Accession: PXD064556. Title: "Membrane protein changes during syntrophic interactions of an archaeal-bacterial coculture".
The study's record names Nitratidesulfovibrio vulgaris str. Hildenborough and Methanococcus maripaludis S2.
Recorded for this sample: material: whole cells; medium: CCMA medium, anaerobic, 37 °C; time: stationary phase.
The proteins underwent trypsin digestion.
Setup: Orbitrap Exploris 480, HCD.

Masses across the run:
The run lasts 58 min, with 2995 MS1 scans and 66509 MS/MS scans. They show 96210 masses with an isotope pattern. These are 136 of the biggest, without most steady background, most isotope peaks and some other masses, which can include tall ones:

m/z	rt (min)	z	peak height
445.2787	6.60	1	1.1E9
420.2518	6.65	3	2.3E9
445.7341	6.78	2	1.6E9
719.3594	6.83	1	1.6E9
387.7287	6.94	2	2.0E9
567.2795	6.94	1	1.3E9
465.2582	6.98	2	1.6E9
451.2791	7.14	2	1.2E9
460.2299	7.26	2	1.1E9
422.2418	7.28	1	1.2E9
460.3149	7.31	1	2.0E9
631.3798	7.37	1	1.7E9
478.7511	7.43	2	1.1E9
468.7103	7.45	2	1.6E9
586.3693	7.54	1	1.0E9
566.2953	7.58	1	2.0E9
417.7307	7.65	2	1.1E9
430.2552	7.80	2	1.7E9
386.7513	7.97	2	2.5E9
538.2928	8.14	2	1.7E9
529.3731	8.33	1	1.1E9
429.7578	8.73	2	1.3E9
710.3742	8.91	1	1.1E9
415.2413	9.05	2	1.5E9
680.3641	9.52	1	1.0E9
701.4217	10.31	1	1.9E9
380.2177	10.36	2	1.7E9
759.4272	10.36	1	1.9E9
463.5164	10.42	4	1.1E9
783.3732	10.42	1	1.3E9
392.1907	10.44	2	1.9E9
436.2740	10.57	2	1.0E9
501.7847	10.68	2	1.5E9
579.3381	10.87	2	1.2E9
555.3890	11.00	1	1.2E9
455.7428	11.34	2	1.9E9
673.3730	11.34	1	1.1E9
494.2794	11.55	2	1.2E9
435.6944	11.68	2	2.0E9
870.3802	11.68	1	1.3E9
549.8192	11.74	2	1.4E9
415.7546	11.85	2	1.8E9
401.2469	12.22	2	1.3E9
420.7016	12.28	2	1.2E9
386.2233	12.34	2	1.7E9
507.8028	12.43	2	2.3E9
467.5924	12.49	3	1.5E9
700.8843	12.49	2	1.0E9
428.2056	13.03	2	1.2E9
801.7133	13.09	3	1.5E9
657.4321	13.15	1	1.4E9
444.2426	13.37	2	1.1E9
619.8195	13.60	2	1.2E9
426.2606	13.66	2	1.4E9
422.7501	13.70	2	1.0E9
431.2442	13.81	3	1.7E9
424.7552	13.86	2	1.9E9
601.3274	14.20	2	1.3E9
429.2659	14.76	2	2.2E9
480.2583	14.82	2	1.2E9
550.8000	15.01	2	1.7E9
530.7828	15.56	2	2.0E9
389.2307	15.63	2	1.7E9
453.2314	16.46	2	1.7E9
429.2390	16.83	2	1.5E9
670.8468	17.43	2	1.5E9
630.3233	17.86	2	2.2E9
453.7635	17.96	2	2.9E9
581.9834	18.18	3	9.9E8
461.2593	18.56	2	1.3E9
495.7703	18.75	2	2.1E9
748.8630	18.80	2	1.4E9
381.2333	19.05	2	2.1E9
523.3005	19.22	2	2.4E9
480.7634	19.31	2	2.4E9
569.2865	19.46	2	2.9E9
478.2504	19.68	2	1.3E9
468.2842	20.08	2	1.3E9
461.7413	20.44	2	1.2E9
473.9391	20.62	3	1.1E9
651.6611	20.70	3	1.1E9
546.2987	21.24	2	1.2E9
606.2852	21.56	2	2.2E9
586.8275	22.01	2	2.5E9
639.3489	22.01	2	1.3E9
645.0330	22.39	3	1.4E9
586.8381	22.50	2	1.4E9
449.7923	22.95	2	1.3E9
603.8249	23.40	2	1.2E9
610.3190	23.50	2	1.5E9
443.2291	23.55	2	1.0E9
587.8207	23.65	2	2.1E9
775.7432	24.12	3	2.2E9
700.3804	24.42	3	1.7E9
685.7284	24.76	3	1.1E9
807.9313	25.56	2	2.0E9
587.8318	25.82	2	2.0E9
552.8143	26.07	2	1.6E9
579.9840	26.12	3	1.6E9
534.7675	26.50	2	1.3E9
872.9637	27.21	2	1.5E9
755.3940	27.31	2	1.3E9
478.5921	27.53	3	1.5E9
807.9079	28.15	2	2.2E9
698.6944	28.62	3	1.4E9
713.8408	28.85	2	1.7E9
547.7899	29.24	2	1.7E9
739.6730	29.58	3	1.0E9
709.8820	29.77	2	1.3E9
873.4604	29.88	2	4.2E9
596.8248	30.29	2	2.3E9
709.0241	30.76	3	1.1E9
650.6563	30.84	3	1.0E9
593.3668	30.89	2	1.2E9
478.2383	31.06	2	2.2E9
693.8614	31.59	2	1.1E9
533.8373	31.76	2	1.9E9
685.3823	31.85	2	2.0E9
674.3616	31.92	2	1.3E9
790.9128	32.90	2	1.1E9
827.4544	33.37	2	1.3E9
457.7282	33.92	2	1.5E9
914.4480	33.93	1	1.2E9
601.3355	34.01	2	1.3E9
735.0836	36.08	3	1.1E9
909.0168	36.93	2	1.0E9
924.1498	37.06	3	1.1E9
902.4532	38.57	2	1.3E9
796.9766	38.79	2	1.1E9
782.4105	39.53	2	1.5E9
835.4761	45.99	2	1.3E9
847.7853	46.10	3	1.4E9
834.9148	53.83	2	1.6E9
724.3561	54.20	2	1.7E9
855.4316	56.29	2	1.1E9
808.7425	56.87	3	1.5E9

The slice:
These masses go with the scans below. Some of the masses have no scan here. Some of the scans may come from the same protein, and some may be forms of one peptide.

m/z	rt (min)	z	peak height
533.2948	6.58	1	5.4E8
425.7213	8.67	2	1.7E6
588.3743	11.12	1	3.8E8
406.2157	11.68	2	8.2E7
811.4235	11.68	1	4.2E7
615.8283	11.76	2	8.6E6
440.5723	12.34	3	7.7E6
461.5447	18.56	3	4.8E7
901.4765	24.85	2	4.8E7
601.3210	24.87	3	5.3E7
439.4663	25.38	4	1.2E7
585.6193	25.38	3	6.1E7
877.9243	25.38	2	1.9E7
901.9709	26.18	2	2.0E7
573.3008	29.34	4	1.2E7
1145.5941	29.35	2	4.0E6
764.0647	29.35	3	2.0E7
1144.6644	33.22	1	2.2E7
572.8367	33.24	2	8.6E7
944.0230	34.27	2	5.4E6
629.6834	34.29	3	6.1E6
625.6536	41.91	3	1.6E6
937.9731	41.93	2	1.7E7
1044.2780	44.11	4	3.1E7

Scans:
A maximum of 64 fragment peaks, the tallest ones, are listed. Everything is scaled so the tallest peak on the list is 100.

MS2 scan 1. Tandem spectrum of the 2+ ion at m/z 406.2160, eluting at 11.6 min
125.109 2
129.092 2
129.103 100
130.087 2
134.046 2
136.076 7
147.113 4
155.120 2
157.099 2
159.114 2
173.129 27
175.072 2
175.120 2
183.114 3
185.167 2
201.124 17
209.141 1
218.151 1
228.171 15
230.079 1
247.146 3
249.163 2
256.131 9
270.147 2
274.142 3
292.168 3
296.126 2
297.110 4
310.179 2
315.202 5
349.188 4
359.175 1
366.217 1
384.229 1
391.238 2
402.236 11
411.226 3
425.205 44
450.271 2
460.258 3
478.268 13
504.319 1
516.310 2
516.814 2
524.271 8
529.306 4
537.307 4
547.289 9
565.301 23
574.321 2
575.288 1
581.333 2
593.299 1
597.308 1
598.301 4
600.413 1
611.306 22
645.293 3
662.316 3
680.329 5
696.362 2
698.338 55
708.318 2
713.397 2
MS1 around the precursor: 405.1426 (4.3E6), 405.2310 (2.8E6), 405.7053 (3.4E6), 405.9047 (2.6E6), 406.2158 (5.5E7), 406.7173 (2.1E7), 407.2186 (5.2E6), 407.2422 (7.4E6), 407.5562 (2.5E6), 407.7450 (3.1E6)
Peak annotations: y6 = 698.34; y3 = 425.21; a2 = 173.13; y5 = 611.31; b2 = 201.12; VK internal = 228.17; SVKY internal = 478.27; SSVK internal = 402.24; SSV-H2O internal = 256.13; y4 = 524.27; imm. Y = 136.08; y6-H2O = 680.33; SVK internal = 315.20; y2 = 297.11; KY internal = 292.17; SSV internal = 274.14; b2-H2O = 183.11; b3-H2O = 270.15; SS internal = 175.07; y1 = 134.05; VKY internal = 391.24; y5-H2O = 593.30
Best match: ISSVKYD, probability 0.99
Protein: Fructose-1,6-bisphosphatase (glpX, Q72BU5, Nitratidesulfovibrio vulgaris)

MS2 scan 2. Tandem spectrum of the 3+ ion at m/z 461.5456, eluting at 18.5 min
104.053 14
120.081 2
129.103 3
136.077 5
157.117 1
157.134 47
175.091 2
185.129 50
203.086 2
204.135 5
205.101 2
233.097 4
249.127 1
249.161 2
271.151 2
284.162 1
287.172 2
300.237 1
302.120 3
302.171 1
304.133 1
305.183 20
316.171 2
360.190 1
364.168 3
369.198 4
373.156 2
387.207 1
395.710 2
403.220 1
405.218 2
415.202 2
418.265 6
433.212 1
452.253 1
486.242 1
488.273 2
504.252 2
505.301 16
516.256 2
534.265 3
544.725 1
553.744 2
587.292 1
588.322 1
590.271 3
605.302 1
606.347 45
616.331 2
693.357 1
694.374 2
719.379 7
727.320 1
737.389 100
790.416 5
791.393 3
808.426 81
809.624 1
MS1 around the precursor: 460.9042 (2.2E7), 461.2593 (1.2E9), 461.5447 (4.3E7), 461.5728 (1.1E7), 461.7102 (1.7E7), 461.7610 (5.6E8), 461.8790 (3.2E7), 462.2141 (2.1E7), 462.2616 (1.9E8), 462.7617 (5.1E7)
Peak annotations: imm. Y = 136.08; y5 2+ = 364.17; y4 = 590.27; a2 = 249.16; y8 2+ = 553.74; y8-H2O 2+ = 544.73; y5 = 727.32
Best match: YIESYHNWDR, probability 0.25
Protein: Fructose-1,6-bisphosphatase (glpX, Q72BU5, Nitratidesulfovibrio vulgaris), if the peptide is right
Another precursor seems to contribute: IAMTSITGK, charge 2, m/z 461.26; its peaks: b2 = 185.13; y2 = 204.14; y3 = 305.18; b3 = 316.17; y4 = 418.27; b5 = 504.25; y5 = 505.30; y6 = 606.35; y7 = 737.39; y8 = 808.43

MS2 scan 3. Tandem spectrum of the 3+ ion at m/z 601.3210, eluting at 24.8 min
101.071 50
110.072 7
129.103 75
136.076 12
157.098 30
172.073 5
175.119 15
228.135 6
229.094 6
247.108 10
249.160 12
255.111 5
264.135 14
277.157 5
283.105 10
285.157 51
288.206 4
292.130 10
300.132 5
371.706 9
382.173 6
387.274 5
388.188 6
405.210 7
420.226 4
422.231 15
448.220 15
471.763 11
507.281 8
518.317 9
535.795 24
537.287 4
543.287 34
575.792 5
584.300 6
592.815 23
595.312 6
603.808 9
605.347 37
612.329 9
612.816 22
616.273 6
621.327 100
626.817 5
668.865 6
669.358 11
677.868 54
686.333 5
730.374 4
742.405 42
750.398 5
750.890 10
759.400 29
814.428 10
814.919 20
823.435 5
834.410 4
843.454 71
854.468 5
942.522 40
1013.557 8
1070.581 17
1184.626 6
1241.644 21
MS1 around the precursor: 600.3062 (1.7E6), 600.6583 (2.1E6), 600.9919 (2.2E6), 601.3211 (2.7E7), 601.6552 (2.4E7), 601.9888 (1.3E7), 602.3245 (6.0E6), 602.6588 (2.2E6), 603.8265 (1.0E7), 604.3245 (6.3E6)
Peak annotations: y12 2+ = 621.33; a2 = 129.10; y7 = 843.45; y13 2+ = 677.87; b3 = 285.16; imm. Q = 101.07; y6 = 742.41; y8 = 942.52; y5 = 605.35; b2 = 157.10; y14 2+ = 759.40; y10 2+ = 535.80; y11 2+ = 592.82; y12-NH3 2+ = 612.82; y12 = 1241.64; y15-NH3 2+ = 814.92; y10 = 1070.58; y1 = 175.12; y7 2+ = 422.23; b4 = 448.22; QY-CO internal = 264.14; imm. Y = 136.08; YL-CO internal = 249.16; y13-NH3 2+ = 669.36; y8 2+ = 471.76; y14-NH3 2+ = 750.89; b16 2+ = 814.43; QY internal = 292.13; y4 = 518.32; y6 2+ = 371.71; y9 2+ = 507.28; y9 = 1013.56; imm. H = 110.07; y11-NH3 2+ = 584.30; VQ internal = 228.14; y11 = 1184.63; y13-H2O 2+ = 668.87; prec-H2O 3+ = 595.31; GNG internal = 229.09; GNGA internal = 300.13; y3 = 387.27; YL internal = 277.16; GN internal = 172.07; y15 2+ = 823.44; y14-H2O 2+ = 750.40; a4 = 420.23; y2 = 288.21
Best match: GVQYLGNGAVTHSMVIR, probability 0.99
Protein: Fructose-1,6-bisphosphatase (glpX, Q72BU5, Nitratidesulfovibrio vulgaris)

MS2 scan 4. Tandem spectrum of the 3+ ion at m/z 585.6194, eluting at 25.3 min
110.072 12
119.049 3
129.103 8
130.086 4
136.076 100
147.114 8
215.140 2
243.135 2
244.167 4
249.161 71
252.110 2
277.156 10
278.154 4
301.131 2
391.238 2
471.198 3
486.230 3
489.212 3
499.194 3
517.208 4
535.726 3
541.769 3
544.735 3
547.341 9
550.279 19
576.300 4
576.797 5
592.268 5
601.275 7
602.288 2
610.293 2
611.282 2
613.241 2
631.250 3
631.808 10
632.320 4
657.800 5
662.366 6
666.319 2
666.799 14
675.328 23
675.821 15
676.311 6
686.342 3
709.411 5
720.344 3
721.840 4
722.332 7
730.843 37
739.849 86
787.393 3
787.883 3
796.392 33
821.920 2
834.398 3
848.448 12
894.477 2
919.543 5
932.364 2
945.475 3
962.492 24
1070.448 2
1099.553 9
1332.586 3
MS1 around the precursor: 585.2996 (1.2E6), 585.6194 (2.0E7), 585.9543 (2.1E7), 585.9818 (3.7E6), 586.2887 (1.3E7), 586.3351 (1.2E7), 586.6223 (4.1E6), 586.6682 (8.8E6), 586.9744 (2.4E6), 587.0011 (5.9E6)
Peak annotations: imm. Y = 136.08; y11 2+ = 739.85; a2 = 249.16; b11-NH3 2+ = 730.84; y12 2+ = 796.39; y7 = 962.49; y10 2+ = 675.33; y8 2+ = 550.28; y6 = 848.45; imm. H = 110.07; y9 2+ = 631.81; b2 = 277.16; y8 = 1099.55; y4 = 547.34; y1 = 147.11; y1-H2O = 129.10; y5 = 662.37; y2 = 278.15; y1-NH3 = 130.09; ESYH internal = 517.21; y12-NH3 2+ = 787.88; y8-NH3 2+ = 541.77; y12-H2O 2+ = 787.39; IE internal = 243.14; YH internal = 301.13; HN internal = 252.11; IE-CO internal = 215.14; y10-H2O 2+ = 666.32; y3 = 391.24
Best match: YIESYHNWDRLMK, probability 0.99
Protein: Fructose-1,6-bisphosphatase (glpX, Q72BU5, Nitratidesulfovibrio vulgaris)

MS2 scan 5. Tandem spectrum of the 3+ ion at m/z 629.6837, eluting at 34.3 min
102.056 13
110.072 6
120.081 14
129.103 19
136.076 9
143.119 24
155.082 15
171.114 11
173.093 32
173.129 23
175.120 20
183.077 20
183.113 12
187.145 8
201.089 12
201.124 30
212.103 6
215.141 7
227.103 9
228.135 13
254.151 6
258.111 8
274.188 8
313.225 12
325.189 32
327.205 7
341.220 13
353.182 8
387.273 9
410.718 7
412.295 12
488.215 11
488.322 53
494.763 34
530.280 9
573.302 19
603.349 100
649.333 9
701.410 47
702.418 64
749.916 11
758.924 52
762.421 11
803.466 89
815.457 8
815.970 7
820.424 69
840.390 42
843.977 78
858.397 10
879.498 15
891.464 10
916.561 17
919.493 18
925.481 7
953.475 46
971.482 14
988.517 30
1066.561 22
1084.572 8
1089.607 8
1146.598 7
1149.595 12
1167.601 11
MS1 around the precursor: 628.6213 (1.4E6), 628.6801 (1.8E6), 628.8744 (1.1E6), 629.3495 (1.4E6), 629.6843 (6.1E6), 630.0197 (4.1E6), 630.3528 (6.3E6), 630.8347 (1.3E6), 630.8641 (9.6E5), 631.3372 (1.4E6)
Peak annotations: y5 = 603.35; y7 = 803.47; y15 2+ = 843.98; y6 = 702.42; y4 = 488.32; y13 2+ = 758.92; y12 2+ = 701.41; b9-H2O = 953.48; b8-H2O = 840.39; a2 = 173.09; GI-CO internal = 143.12; b10-H2O = 1066.56; y1 = 175.12; b2-H2O = 183.08; y16 2+ = 879.50; b9 = 971.48; a1 = 102.06; b2 = 201.09; b11-H2O = 1167.60; GI internal = 171.11; DTRD internal = 488.22; y13-H2O 2+ = 749.92; b8 = 858.40; y3 = 387.27; b3 = 258.11; LT-CO internal = 187.15; b10 = 1084.57; b4-H2O = 353.18; y2 = 274.19; LT internal = 215.14
Best match: EAGIDTRDILTVDTLVR, probability 0.99
Protein: Fructose-1,6-bisphosphatase (glpX, Q72BU5, Nitratidesulfovibrio vulgaris)
Another precursor seems to contribute: LSAPELLETMR, charge 2, m/z 630.34; its peaks: b2 = 201.12; y5 = 649.33; y6 = 762.42; y7 = 891.46; y8 = 988.52

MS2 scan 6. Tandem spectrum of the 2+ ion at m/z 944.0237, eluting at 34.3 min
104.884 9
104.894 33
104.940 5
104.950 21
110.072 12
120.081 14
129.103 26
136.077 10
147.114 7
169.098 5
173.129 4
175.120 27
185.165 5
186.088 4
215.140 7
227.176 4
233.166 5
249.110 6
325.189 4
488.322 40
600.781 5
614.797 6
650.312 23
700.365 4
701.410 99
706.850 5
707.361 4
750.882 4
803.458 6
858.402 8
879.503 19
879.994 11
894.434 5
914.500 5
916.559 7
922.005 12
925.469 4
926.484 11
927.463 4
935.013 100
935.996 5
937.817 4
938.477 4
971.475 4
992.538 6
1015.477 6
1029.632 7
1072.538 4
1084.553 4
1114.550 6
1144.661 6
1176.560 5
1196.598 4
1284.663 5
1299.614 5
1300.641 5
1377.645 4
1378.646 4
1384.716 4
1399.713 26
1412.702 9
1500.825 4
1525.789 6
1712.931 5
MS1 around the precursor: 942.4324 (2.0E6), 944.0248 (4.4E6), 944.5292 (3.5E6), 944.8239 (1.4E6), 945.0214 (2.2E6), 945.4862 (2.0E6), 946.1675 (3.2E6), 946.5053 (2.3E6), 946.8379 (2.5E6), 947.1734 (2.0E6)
Same neutral mass as scan 5, at another charge and at about the same time. Shared peaks include that scan's b8, b9, b10, y1, y4, y7, y12 2+ and y16 2+.
Peak annotations: prec-H2O 2+ = 935.01; y12 2+ = 701.41; y4 = 488.32; y1 = 175.12; b13 = 1399.71; y16 2+ = 879.50; b8 = 858.40; LT internal = 215.14; y8 = 916.56; y9 = 1029.63; y10 = 1144.66; y7 = 803.46; b12 = 1284.66; b16 = 1712.93; b10 = 1084.55; b13 2+ = 700.37; b9 = 971.48; IL internal = 227.18; b14 2+ = 750.88
Best match: EAGIDTRDILTVDTLVR, probability 0.99
Protein: Fructose-1,6-bisphosphatase (glpX, Q72BU5, Nitratidesulfovibrio vulgaris)

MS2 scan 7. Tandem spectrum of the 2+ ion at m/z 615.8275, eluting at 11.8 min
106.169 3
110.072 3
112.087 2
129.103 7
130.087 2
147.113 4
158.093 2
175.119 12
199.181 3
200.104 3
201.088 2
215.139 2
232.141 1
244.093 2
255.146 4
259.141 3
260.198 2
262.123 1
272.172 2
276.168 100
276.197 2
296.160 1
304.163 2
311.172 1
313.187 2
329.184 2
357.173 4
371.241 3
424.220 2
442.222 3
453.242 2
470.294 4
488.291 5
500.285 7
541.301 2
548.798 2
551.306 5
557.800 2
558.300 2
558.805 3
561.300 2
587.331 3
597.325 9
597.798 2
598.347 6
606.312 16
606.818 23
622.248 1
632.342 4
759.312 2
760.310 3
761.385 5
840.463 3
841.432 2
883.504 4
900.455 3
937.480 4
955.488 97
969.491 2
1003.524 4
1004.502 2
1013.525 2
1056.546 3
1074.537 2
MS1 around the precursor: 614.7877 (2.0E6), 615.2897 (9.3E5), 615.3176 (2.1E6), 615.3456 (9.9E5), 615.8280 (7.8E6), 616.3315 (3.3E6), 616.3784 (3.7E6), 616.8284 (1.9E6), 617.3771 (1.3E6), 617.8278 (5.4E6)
Peak annotations: y2 = 276.17; b9 = 955.49; prec-H2O 2+ = 606.82; y1 = 175.12; y10 2+ = 551.31; y7 = 761.39; b9-H2O = 937.48; y6 = 632.34; b8 = 840.46; y2-NH3 = 259.14; y8-NH3 = 900.46; b10 = 1056.55; y5 = 561.30; b2 = 201.09; y1-NH3 = 158.09; imm. R-NH3 = 112.09; b3-H2O = 296.16
Best match: EAIREAGIDTR, probability 0.99
Protein: Fructose-1,6-bisphosphatase (glpX, Q72BU5, Nitratidesulfovibrio vulgaris)

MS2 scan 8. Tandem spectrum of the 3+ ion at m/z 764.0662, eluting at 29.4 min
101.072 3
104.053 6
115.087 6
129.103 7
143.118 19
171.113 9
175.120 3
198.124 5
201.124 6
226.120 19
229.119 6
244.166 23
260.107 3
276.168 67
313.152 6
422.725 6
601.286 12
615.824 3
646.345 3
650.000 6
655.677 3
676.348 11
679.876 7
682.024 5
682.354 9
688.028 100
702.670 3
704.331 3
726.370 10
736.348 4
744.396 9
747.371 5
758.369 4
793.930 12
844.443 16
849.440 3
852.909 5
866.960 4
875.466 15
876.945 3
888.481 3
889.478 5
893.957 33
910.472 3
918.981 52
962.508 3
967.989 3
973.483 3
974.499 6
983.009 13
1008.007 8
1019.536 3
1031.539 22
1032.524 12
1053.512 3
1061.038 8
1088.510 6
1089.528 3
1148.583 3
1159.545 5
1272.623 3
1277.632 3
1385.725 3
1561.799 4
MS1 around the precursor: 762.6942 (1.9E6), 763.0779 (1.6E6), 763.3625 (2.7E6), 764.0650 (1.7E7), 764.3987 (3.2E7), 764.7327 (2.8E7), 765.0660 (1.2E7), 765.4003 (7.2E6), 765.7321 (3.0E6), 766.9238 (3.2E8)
Peak annotations: y18 3+ = 688.03; y2 = 276.17; y16 2+ = 918.98; b16 2+ = 893.96; y18 2+ = 1031.54; PQ internal = 226.12; GI-CO internal = 143.12; y15 2+ = 875.47; y17 2+ = 983.01; y14 2+ = 793.93; y19 3+ = 726.37; y13 2+ = 744.40; GI internal = 171.11; b18 2+ = 1008.01; y12 2+ = 679.88; b2 = 229.12; y17-NH3 2+ = 974.50; a2 = 201.12; PQS internal = 313.15; PQ-CO internal = 198.12; y15-NH3 2+ = 866.96; y16-NH3 2+ = 910.47; y17 3+ = 655.68; b6 = 704.33; y1 = 175.12; y11 2+ = 615.82; imm. Q = 101.07
Best match: LDPQSYVEKEAIREAGIDTR, probability 0.99
Protein: Fructose-1,6-bisphosphatase (glpX, Q72BU5, Nitratidesulfovibrio vulgaris)

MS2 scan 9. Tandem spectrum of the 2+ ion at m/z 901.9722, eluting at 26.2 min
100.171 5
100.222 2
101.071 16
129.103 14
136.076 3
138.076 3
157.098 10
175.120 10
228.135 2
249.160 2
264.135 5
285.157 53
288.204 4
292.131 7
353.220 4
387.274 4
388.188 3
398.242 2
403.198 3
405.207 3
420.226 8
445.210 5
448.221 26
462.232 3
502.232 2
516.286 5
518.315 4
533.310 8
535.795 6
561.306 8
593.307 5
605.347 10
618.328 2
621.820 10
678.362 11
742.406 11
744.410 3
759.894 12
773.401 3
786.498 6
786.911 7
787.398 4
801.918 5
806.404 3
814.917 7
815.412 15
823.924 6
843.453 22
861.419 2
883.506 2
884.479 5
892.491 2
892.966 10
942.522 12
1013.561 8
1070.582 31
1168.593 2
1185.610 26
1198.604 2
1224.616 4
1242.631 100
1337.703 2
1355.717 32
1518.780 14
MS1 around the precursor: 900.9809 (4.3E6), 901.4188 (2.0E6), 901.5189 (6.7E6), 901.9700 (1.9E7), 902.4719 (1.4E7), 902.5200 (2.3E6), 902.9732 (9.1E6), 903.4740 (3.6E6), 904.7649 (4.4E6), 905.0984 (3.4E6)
Compared with scan 3, the neutral mass is about 0.99 Da heavier. Shared peaks include that scan's y4, y5, y6, y7, y8, y9, y10 and y10 2+. Moved by the same mass, divided by the ion's charge: that scan's b16 2+ to 814.92, y11 to 1185.61, y11 2+ to 593.31, y12 to 1242.63, y12 2+ to 621.82.
Peak annotations: y12 = 1242.63; b3 = 285.16; y13 = 1355.72; y10 = 1070.58; y11 = 1185.61; b4 = 448.22; y7 = 843.45; imm. Q = 101.07; y15-NH3 2+ = 815.41; y14 = 1518.78; a2 = 129.10; y8 = 942.52; y14 2+ = 759.89; y13 2+ = 678.36; y6 = 742.41; y12 2+ = 621.82; y1 = 175.12; y5 = 605.35; b2 = 157.10; prec-H2O 2+ = 892.97; b5 = 561.31; a4 = 420.23; y9 = 1013.56; a5 = 533.31; b16 2+ = 814.92; QY internal = 292.13; y10 2+ = 535.80; y15 2+ = 823.92; QY-CO internal = 264.14; y11 2+ = 593.31; y12-H2O = 1224.62; y2 = 288.20; y4 = 518.32; y3 = 387.27; imm. Y = 136.08; b16-NH3 2+ = 806.40; b6 = 618.33; y13-H2O = 1337.70; VQ internal = 228.14; b9 = 861.42; y11-NH3 = 1168.59
Best match: GVQYLGN[Deamidated]GAVTHSMVIR, probability 0.99
Protein: Fructose-1,6-bisphosphatase (glpX, Q72BU5, Nitratidesulfovibrio vulgaris)

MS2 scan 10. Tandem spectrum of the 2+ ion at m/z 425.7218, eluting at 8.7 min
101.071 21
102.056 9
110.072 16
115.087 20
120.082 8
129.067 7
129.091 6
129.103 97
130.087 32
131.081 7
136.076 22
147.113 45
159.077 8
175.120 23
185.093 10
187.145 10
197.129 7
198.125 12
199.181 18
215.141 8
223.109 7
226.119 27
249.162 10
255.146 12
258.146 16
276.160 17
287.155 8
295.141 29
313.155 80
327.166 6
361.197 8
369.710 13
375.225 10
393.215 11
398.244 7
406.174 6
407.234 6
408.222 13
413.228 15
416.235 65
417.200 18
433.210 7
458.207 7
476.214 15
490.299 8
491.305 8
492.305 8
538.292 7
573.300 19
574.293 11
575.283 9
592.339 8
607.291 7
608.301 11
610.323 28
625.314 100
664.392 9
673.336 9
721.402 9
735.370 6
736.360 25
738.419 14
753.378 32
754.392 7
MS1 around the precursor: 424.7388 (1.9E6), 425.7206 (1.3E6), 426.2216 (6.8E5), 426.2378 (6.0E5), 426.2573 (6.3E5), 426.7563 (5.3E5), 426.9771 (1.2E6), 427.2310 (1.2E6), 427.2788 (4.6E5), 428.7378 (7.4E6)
Peak annotations: y5 = 625.31; y1-H2O = 129.10; b3 = 313.16; y1 = 147.11; y6 = 753.38; y1-NH3 = 130.09; b3-H2O = 295.14; b2 = 226.12; y6-NH3 = 736.36; imm. Y = 136.08; imm. Q = 101.07; prec-NH3 2+ = 417.20; y2 = 276.16; y2-H2O = 258.15; b4 = 476.21; a2 = 198.13; y5-NH3 = 608.30; y3 = 375.23; b5 = 575.28; imm. E = 102.06; b4-H2O = 458.21; y4 = 538.29; y6-H2O = 735.37
Best match: PQSYVEK, probability 0.99
Protein: Fructose-1,6-bisphosphatase (glpX, Q72BU5, Nitratidesulfovibrio vulgaris)

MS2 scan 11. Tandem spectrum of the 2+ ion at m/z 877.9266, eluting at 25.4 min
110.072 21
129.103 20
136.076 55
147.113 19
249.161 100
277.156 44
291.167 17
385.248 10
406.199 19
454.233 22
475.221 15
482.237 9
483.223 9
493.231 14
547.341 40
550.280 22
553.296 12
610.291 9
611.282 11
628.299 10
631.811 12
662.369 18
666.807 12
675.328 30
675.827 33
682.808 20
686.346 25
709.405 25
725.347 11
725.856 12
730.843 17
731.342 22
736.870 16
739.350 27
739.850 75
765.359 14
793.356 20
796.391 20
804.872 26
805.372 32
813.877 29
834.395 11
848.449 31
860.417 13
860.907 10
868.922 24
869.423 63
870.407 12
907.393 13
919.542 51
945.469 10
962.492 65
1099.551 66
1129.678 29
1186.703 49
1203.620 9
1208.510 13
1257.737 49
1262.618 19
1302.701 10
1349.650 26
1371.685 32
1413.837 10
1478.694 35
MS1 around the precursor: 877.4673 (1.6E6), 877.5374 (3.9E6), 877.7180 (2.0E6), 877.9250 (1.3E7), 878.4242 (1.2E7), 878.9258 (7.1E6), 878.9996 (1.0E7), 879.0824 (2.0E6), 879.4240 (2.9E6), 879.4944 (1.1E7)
The same neutral mass as scan 4, in a different charge state and at about the same time. The peaks in common include that scan's y6, y7, y8, y8 2+, y9 2+, y10 2+, y11 2+ and y12 2+.
Peak annotations: a2 = 249.16; y11 2+ = 739.85; y8 = 1099.55; y7 = 962.49; imm. Y = 136.08; b2 = 277.16; y4 = 547.34; y11 = 1478.69; y10 2+ M+1 = 675.83; b12 2+ M+1 = 805.37; y6 = 848.45; y10 2+ = 675.33; b11 2+ = 739.35; y10 = 1349.65; b12 2+ = 804.87; prec-H2O 2+ = 868.92; y8 2+ = 550.28; y11-NH3 2+ = 731.34; imm. H = 110.07; b6 = 793.36; y12 2+ = 796.39; b10 2+ = 682.81; y1-H2O = 129.10; y9 = 1262.62; b3 = 406.20; y1 = 147.11; y5 = 662.37; b11-NH3 2+ = 730.84; b4-H2O = 475.22; b4 = 493.23; a6 = 765.36; b9 = 1208.51; b7 = 907.39; y9 2+ = 631.81; y7-NH3 = 945.47
Best match: YIESYHNWDRLMK, probability 0.99
Protein: Fructose-1,6-bisphosphatase (glpX, Q72BU5, Nitratidesulfovibrio vulgaris)

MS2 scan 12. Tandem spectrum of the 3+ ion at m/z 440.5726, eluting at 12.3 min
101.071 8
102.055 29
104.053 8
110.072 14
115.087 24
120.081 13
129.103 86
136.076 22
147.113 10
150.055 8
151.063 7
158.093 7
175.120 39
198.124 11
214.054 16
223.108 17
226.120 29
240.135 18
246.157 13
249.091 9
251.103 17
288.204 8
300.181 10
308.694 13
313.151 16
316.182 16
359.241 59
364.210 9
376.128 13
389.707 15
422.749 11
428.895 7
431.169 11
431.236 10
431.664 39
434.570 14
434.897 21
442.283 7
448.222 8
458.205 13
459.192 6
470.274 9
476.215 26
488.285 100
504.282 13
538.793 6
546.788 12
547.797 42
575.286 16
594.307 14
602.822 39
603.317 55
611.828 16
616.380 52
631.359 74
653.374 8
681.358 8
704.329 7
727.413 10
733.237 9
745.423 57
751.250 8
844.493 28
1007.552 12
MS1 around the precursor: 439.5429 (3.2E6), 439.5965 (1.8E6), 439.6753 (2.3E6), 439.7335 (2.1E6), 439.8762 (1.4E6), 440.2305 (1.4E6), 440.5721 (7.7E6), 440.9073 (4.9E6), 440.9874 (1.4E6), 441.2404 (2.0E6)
Relative to scan 10, this peptide measures about 469.27 Da heavier. The peaks in common include scan 10's b2, b3, b4 and b5. Moved by the same mass: that scan's y1 to 616.38 (y5 here), y2 to 745.42 (y6 here), y3 to 844.49 (y7 here), y4 to 1007.55 (y8 here).
Peak annotations: y4 = 488.29; y3 = 359.24; y6 = 745.42; y10-NH3 2+ = 603.32; y5 = 616.38; y9 2+ = 547.80; y1 = 175.12; y10-H2O 2+ = 602.82; imm. E = 102.06; b2 = 226.12; y7 = 844.49; b4 = 476.22; imm. Y = 136.08; prec-NH3 3+ = 434.90; SY internal = 251.10; SY-CO internal = 223.11; y10 2+ = 611.83; b3 = 313.15; b5 = 575.29; prec-H2O 3+ = 434.57; y8 2+ = 504.28; y5 2+ = 308.69; b4-H2O = 458.21; y8 = 1007.55; a2 = 198.12; y7 2+ = 422.75; y6-H2O = 727.41; y5-NH3 2+ = 300.18; y4-H2O = 470.27; y6-H2O 2+ = 364.21; imm. Q = 101.07; a4 = 448.22; y2 = 288.20; b6 = 704.33; y1-NH3 = 158.09; y9-H2O 2+ = 538.79; b4-NH3 = 459.19
Best match: PQSYVEKEAIR, probability 0.99
Protein: Fructose-1,6-bisphosphatase (glpX, Q72BU5, Nitratidesulfovibrio vulgaris)

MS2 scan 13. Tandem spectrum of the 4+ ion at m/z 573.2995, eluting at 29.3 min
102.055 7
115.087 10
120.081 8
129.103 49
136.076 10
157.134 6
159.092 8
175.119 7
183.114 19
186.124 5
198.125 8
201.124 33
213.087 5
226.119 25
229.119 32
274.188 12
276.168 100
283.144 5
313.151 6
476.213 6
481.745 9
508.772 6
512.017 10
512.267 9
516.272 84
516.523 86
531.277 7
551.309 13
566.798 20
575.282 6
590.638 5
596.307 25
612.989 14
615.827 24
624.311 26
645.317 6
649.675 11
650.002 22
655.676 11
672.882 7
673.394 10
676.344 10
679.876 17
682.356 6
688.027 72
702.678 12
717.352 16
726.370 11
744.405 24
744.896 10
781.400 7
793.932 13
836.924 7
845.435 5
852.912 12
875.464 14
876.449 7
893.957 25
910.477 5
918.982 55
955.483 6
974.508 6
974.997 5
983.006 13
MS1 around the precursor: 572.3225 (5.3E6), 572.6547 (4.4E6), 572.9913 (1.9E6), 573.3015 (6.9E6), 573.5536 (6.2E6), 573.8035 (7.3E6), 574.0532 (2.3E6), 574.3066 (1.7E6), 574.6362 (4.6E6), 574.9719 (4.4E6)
Same neutral mass as scan 8, at another charge and at about the same time. Recurring here: scan 8's y12 2+, y14 2+, y15 2+, y16 2+, y17 2+, y17 3+, y18 3+ and y19 3+.
Peak annotations: y2 = 276.17; y18 4+ M+1 = 516.52; y18 4+ = 516.27; y18 3+ = 688.03; y16 2+ = 918.98; a2 = 201.12; b2 = 229.12; b16 3+ = 596.31; b16 2+ = 893.96; PQ internal = 226.12; y11 2+ = 615.83; y12 2+ = 679.88; y15 2+ = 875.46; y16 3+ = 612.99; y10 2+ = 551.31; y14 2+ = 793.93; y17 2+ = 983.01; y17 3+ = 655.68; y19 3+ = 726.37; imm. Y = 136.08; PQ-CO internal = 198.13; imm. E = 102.06; y1 = 175.12; PQSY internal = 476.21; PQS internal = 313.15; PQSYV internal = 575.28; DP internal = 213.09
Best match: LDPQSYVEKEAIREAGIDTR, probability 0.99
Protein: Fructose-1,6-bisphosphatase (glpX, Q72BU5, Nitratidesulfovibrio vulgaris)

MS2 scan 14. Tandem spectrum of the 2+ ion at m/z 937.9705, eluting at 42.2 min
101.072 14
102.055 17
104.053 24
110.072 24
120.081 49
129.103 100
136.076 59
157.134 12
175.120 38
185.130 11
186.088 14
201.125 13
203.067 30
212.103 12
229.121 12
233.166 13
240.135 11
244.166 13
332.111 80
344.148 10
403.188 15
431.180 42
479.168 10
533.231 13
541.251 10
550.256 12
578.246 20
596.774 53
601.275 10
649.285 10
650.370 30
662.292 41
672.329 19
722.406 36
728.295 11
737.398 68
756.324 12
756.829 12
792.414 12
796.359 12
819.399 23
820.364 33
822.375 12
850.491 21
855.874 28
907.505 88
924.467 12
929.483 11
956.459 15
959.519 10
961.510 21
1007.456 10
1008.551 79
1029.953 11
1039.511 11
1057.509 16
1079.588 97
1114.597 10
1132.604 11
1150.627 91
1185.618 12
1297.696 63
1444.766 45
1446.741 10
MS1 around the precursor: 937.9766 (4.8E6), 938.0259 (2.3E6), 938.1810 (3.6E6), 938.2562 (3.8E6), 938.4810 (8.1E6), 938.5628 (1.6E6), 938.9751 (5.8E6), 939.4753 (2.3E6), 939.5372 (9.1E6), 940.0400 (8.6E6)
Peak annotations: y11 = 1079.59; y12 = 1150.63; y9 = 907.51; b3 = 332.11; y10 = 1008.55; y7 = 737.40; y13 = 1297.70; imm. F = 120.08; y14 = 1444.77; b4 = 431.18; y1 = 175.12; y6 = 650.37; b2 = 203.07; y8 = 850.49; b5 = 578.25; imm. E = 102.06; IS internal = 201.13; EV internal = 229.12; a5 = 550.26; b7 = 796.36; DEV internal = 344.15; b10-H2O = 1007.46
Best match: SDEVFFAATGISGGTFLR, probability 0.99
Protein: Fructose-1,6-bisphosphatase (glpX, Q72BU5, Nitratidesulfovibrio vulgaris)

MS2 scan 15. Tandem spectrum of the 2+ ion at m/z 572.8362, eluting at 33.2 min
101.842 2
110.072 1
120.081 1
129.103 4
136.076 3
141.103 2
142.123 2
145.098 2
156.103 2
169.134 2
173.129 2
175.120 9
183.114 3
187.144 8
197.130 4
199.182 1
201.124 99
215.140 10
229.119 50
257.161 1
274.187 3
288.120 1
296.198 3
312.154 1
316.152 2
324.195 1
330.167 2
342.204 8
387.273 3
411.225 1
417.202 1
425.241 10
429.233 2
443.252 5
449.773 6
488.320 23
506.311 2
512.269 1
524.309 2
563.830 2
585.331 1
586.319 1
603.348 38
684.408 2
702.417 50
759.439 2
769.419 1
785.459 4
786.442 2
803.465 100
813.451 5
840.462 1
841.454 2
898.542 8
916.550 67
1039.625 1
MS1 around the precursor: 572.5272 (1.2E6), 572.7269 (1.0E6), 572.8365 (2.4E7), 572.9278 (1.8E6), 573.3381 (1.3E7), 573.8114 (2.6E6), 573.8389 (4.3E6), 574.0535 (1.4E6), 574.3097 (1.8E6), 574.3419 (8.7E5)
Relative to scan 5, this peptide measures about 742.37 Da lighter. Shared peaks include that scan's y1, y2, y3, y4, y5, y6 and y7. Shifted by that mass: that scan's b10 to 342.20 (b3 here).
Peak annotations: y7 = 803.47; a2 = 201.12; y8 = 916.55; b2 = 229.12; y6 = 702.42; y5 = 603.35; y4 = 488.32; LT internal = 215.14; b4-H2O = 425.24; y1 = 175.12; y8-H2O = 898.54; b3 = 342.20; LT-CO internal = 187.14; y8-H2O 2+ = 449.77; b4 = 443.25; LT-H2O internal = 197.13; y7-H2O = 785.46; y2 = 274.19; y3 = 387.27; prec-H2O 2+ = 563.83; LTVD internal = 429.23; y7-NH3 = 786.44; y6-H2O = 684.41; b5-H2O = 524.31; DTL internal = 330.17; y9-H2O 2+ = 506.31; TVD internal = 316.15; y5-NH3 = 586.32; y2-NH3 = 257.16; TVDT internal = 417.20; b3-H2O = 324.20; DTL-H2O internal = 312.15
Best match: DILTVDTLVR, probability 0.99
Protein: Fructose-1,6-bisphosphatase (glpX, Q72BU5, Nitratidesulfovibrio vulgaris)

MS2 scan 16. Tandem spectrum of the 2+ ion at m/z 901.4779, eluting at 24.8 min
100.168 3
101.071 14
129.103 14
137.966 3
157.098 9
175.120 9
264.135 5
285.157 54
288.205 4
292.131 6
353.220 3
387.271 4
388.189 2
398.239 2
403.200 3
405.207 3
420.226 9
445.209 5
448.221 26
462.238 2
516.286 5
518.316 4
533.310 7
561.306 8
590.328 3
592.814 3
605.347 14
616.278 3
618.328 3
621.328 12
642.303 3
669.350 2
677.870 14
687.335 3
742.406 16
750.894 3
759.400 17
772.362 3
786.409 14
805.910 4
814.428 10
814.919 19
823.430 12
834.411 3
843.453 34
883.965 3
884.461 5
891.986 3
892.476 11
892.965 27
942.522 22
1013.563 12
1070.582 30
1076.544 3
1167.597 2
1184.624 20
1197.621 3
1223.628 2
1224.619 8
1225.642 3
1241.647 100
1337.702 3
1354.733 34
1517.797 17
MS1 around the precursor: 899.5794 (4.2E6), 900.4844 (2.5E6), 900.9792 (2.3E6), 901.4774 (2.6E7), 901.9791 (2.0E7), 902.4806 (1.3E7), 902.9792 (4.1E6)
The same neutral mass as scan 3, at another charge and at about the same time. Shared peaks include that scan's y10, y11, y11 2+, y12, y12 2+, y13 2+, y14 2+ and y15 2+.
Peak annotations: y12 = 1241.65; b3 = 285.16; y13 = 1354.73; y7 = 843.45; y10 = 1070.58; prec-NH3 2+ = 892.97; b4 = 448.22; y8 = 942.52; y11 = 1184.62; y15-NH3 2+ = 814.92; y14 2+ = 759.40; y14 = 1517.80; y6 = 742.41; y13 2+ = 677.87; y5 = 605.35; imm. Q = 101.07; a2 = 129.10; y15 2+ = 823.43; y12 2+ = 621.33; y9 = 1013.56; prec-H2O 2+ = 892.48; b16 2+ = 814.43; b2 = 157.10; y1 = 175.12; a4 = 420.23; y12-NH3 = 1224.62; b5 = 561.31; a5 = 533.31; QY internal = 292.13; QY-CO internal = 264.14; y4 = 518.32; y3 = 387.27; y2 = 288.21; b16-NH3 2+ = 805.91; y13-NH3 = 1337.70; b8-NH3 = 772.36; b6 = 618.33; y14-NH3 2+ = 750.89; y11 2+ = 592.81; a6 = 590.33; y12-H2O = 1223.63; y11-NH3 = 1167.60; QYLG internal = 462.24; y13-NH3 2+ = 669.35
Best match: GVQYLGNGAVTHSMVIR, probability 0.99
Protein: Fructose-1,6-bisphosphatase (glpX, Q72BU5, Nitratidesulfovibrio vulgaris)

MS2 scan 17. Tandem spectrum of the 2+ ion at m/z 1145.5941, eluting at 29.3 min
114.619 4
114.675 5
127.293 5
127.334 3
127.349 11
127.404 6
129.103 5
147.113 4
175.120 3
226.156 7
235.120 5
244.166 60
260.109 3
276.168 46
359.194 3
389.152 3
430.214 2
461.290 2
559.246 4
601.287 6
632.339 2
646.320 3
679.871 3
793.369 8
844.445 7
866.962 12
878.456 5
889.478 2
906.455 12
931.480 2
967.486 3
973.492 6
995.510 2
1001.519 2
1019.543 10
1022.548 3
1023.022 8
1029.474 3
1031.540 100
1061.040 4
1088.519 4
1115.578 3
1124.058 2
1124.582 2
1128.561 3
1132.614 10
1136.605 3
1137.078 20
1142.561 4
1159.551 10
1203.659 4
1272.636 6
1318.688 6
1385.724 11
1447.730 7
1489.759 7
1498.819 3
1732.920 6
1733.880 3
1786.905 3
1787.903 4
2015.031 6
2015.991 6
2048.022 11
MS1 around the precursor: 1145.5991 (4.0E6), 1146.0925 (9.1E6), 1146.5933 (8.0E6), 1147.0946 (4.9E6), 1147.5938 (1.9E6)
Same neutral mass as scan 8, at another charge and at about the same time. Shared peaks include that scan's y1, y2, y12 2+ and y18 2+.
Peak annotations: y18 2+ = 1031.54; y2 = 276.17; prec-NH3 2+ = 1137.08; y18-NH3 2+ = 1023.02; b18 = 2015.03; b16 M+1 = 1787.90; y1 = 175.12; b16 = 1786.91; y12 2+ = 679.87; y6 = 632.34
Best match: LDPQSYVEKEAIREAGIDTR, probability 0.90
Protein: Fructose-1,6-bisphosphatase (glpX, Q72BU5, Nitratidesulfovibrio vulgaris)

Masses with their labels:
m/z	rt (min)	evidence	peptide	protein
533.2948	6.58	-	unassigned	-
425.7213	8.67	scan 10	PQSYVEK	glpX
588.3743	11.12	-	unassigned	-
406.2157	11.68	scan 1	ISSVKYD	glpX
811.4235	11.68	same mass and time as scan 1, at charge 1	ISSVKYD	glpX
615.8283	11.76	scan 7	EAIREAGIDTR	glpX
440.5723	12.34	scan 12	PQSYVEKEAIR	glpX
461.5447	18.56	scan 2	YIESYHNWDR (only a guess)	glpX, if the peptide is right
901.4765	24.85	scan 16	GVQYLGNGAVTHSMVIR	glpX
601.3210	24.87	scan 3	GVQYLGNGAVTHSMVIR	glpX
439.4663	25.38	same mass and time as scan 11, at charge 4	YIESYHNWDRLMK	glpX
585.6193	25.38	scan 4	YIESYHNWDRLMK	glpX
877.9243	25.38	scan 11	YIESYHNWDRLMK	glpX
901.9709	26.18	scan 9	GVQYLGN[Deamidated]GAVTHSMVIR	glpX
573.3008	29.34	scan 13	LDPQSYVEKEAIREAGIDTR	glpX
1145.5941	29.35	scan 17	LDPQSYVEKEAIREAGIDTR	glpX
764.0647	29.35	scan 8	LDPQSYVEKEAIREAGIDTR	glpX
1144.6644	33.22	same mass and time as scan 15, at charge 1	DILTVDTLVR	glpX
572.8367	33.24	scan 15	DILTVDTLVR	glpX
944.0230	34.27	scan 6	EAGIDTRDILTVDTLVR	glpX
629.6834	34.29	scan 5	EAGIDTRDILTVDTLVR	glpX
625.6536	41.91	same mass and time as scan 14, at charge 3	SDEVFFAATGISGGTFLR	glpX
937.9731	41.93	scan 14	SDEVFFAATGISGGTFLR	glpX
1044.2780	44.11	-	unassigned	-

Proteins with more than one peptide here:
- Scans 1, 3, 4, 5, 6, 7, 8, 9, 10, 11, 12, 13, 14, 15, 16 and 17: 10 peptides of Fructose-1,6-bisphosphatase (glpX, Q72BU5, Nitratidesulfovibrio vulgaris). These scans cover residues 236-300 and 308-327 of its 327 residues. Scan 2 may belong here too.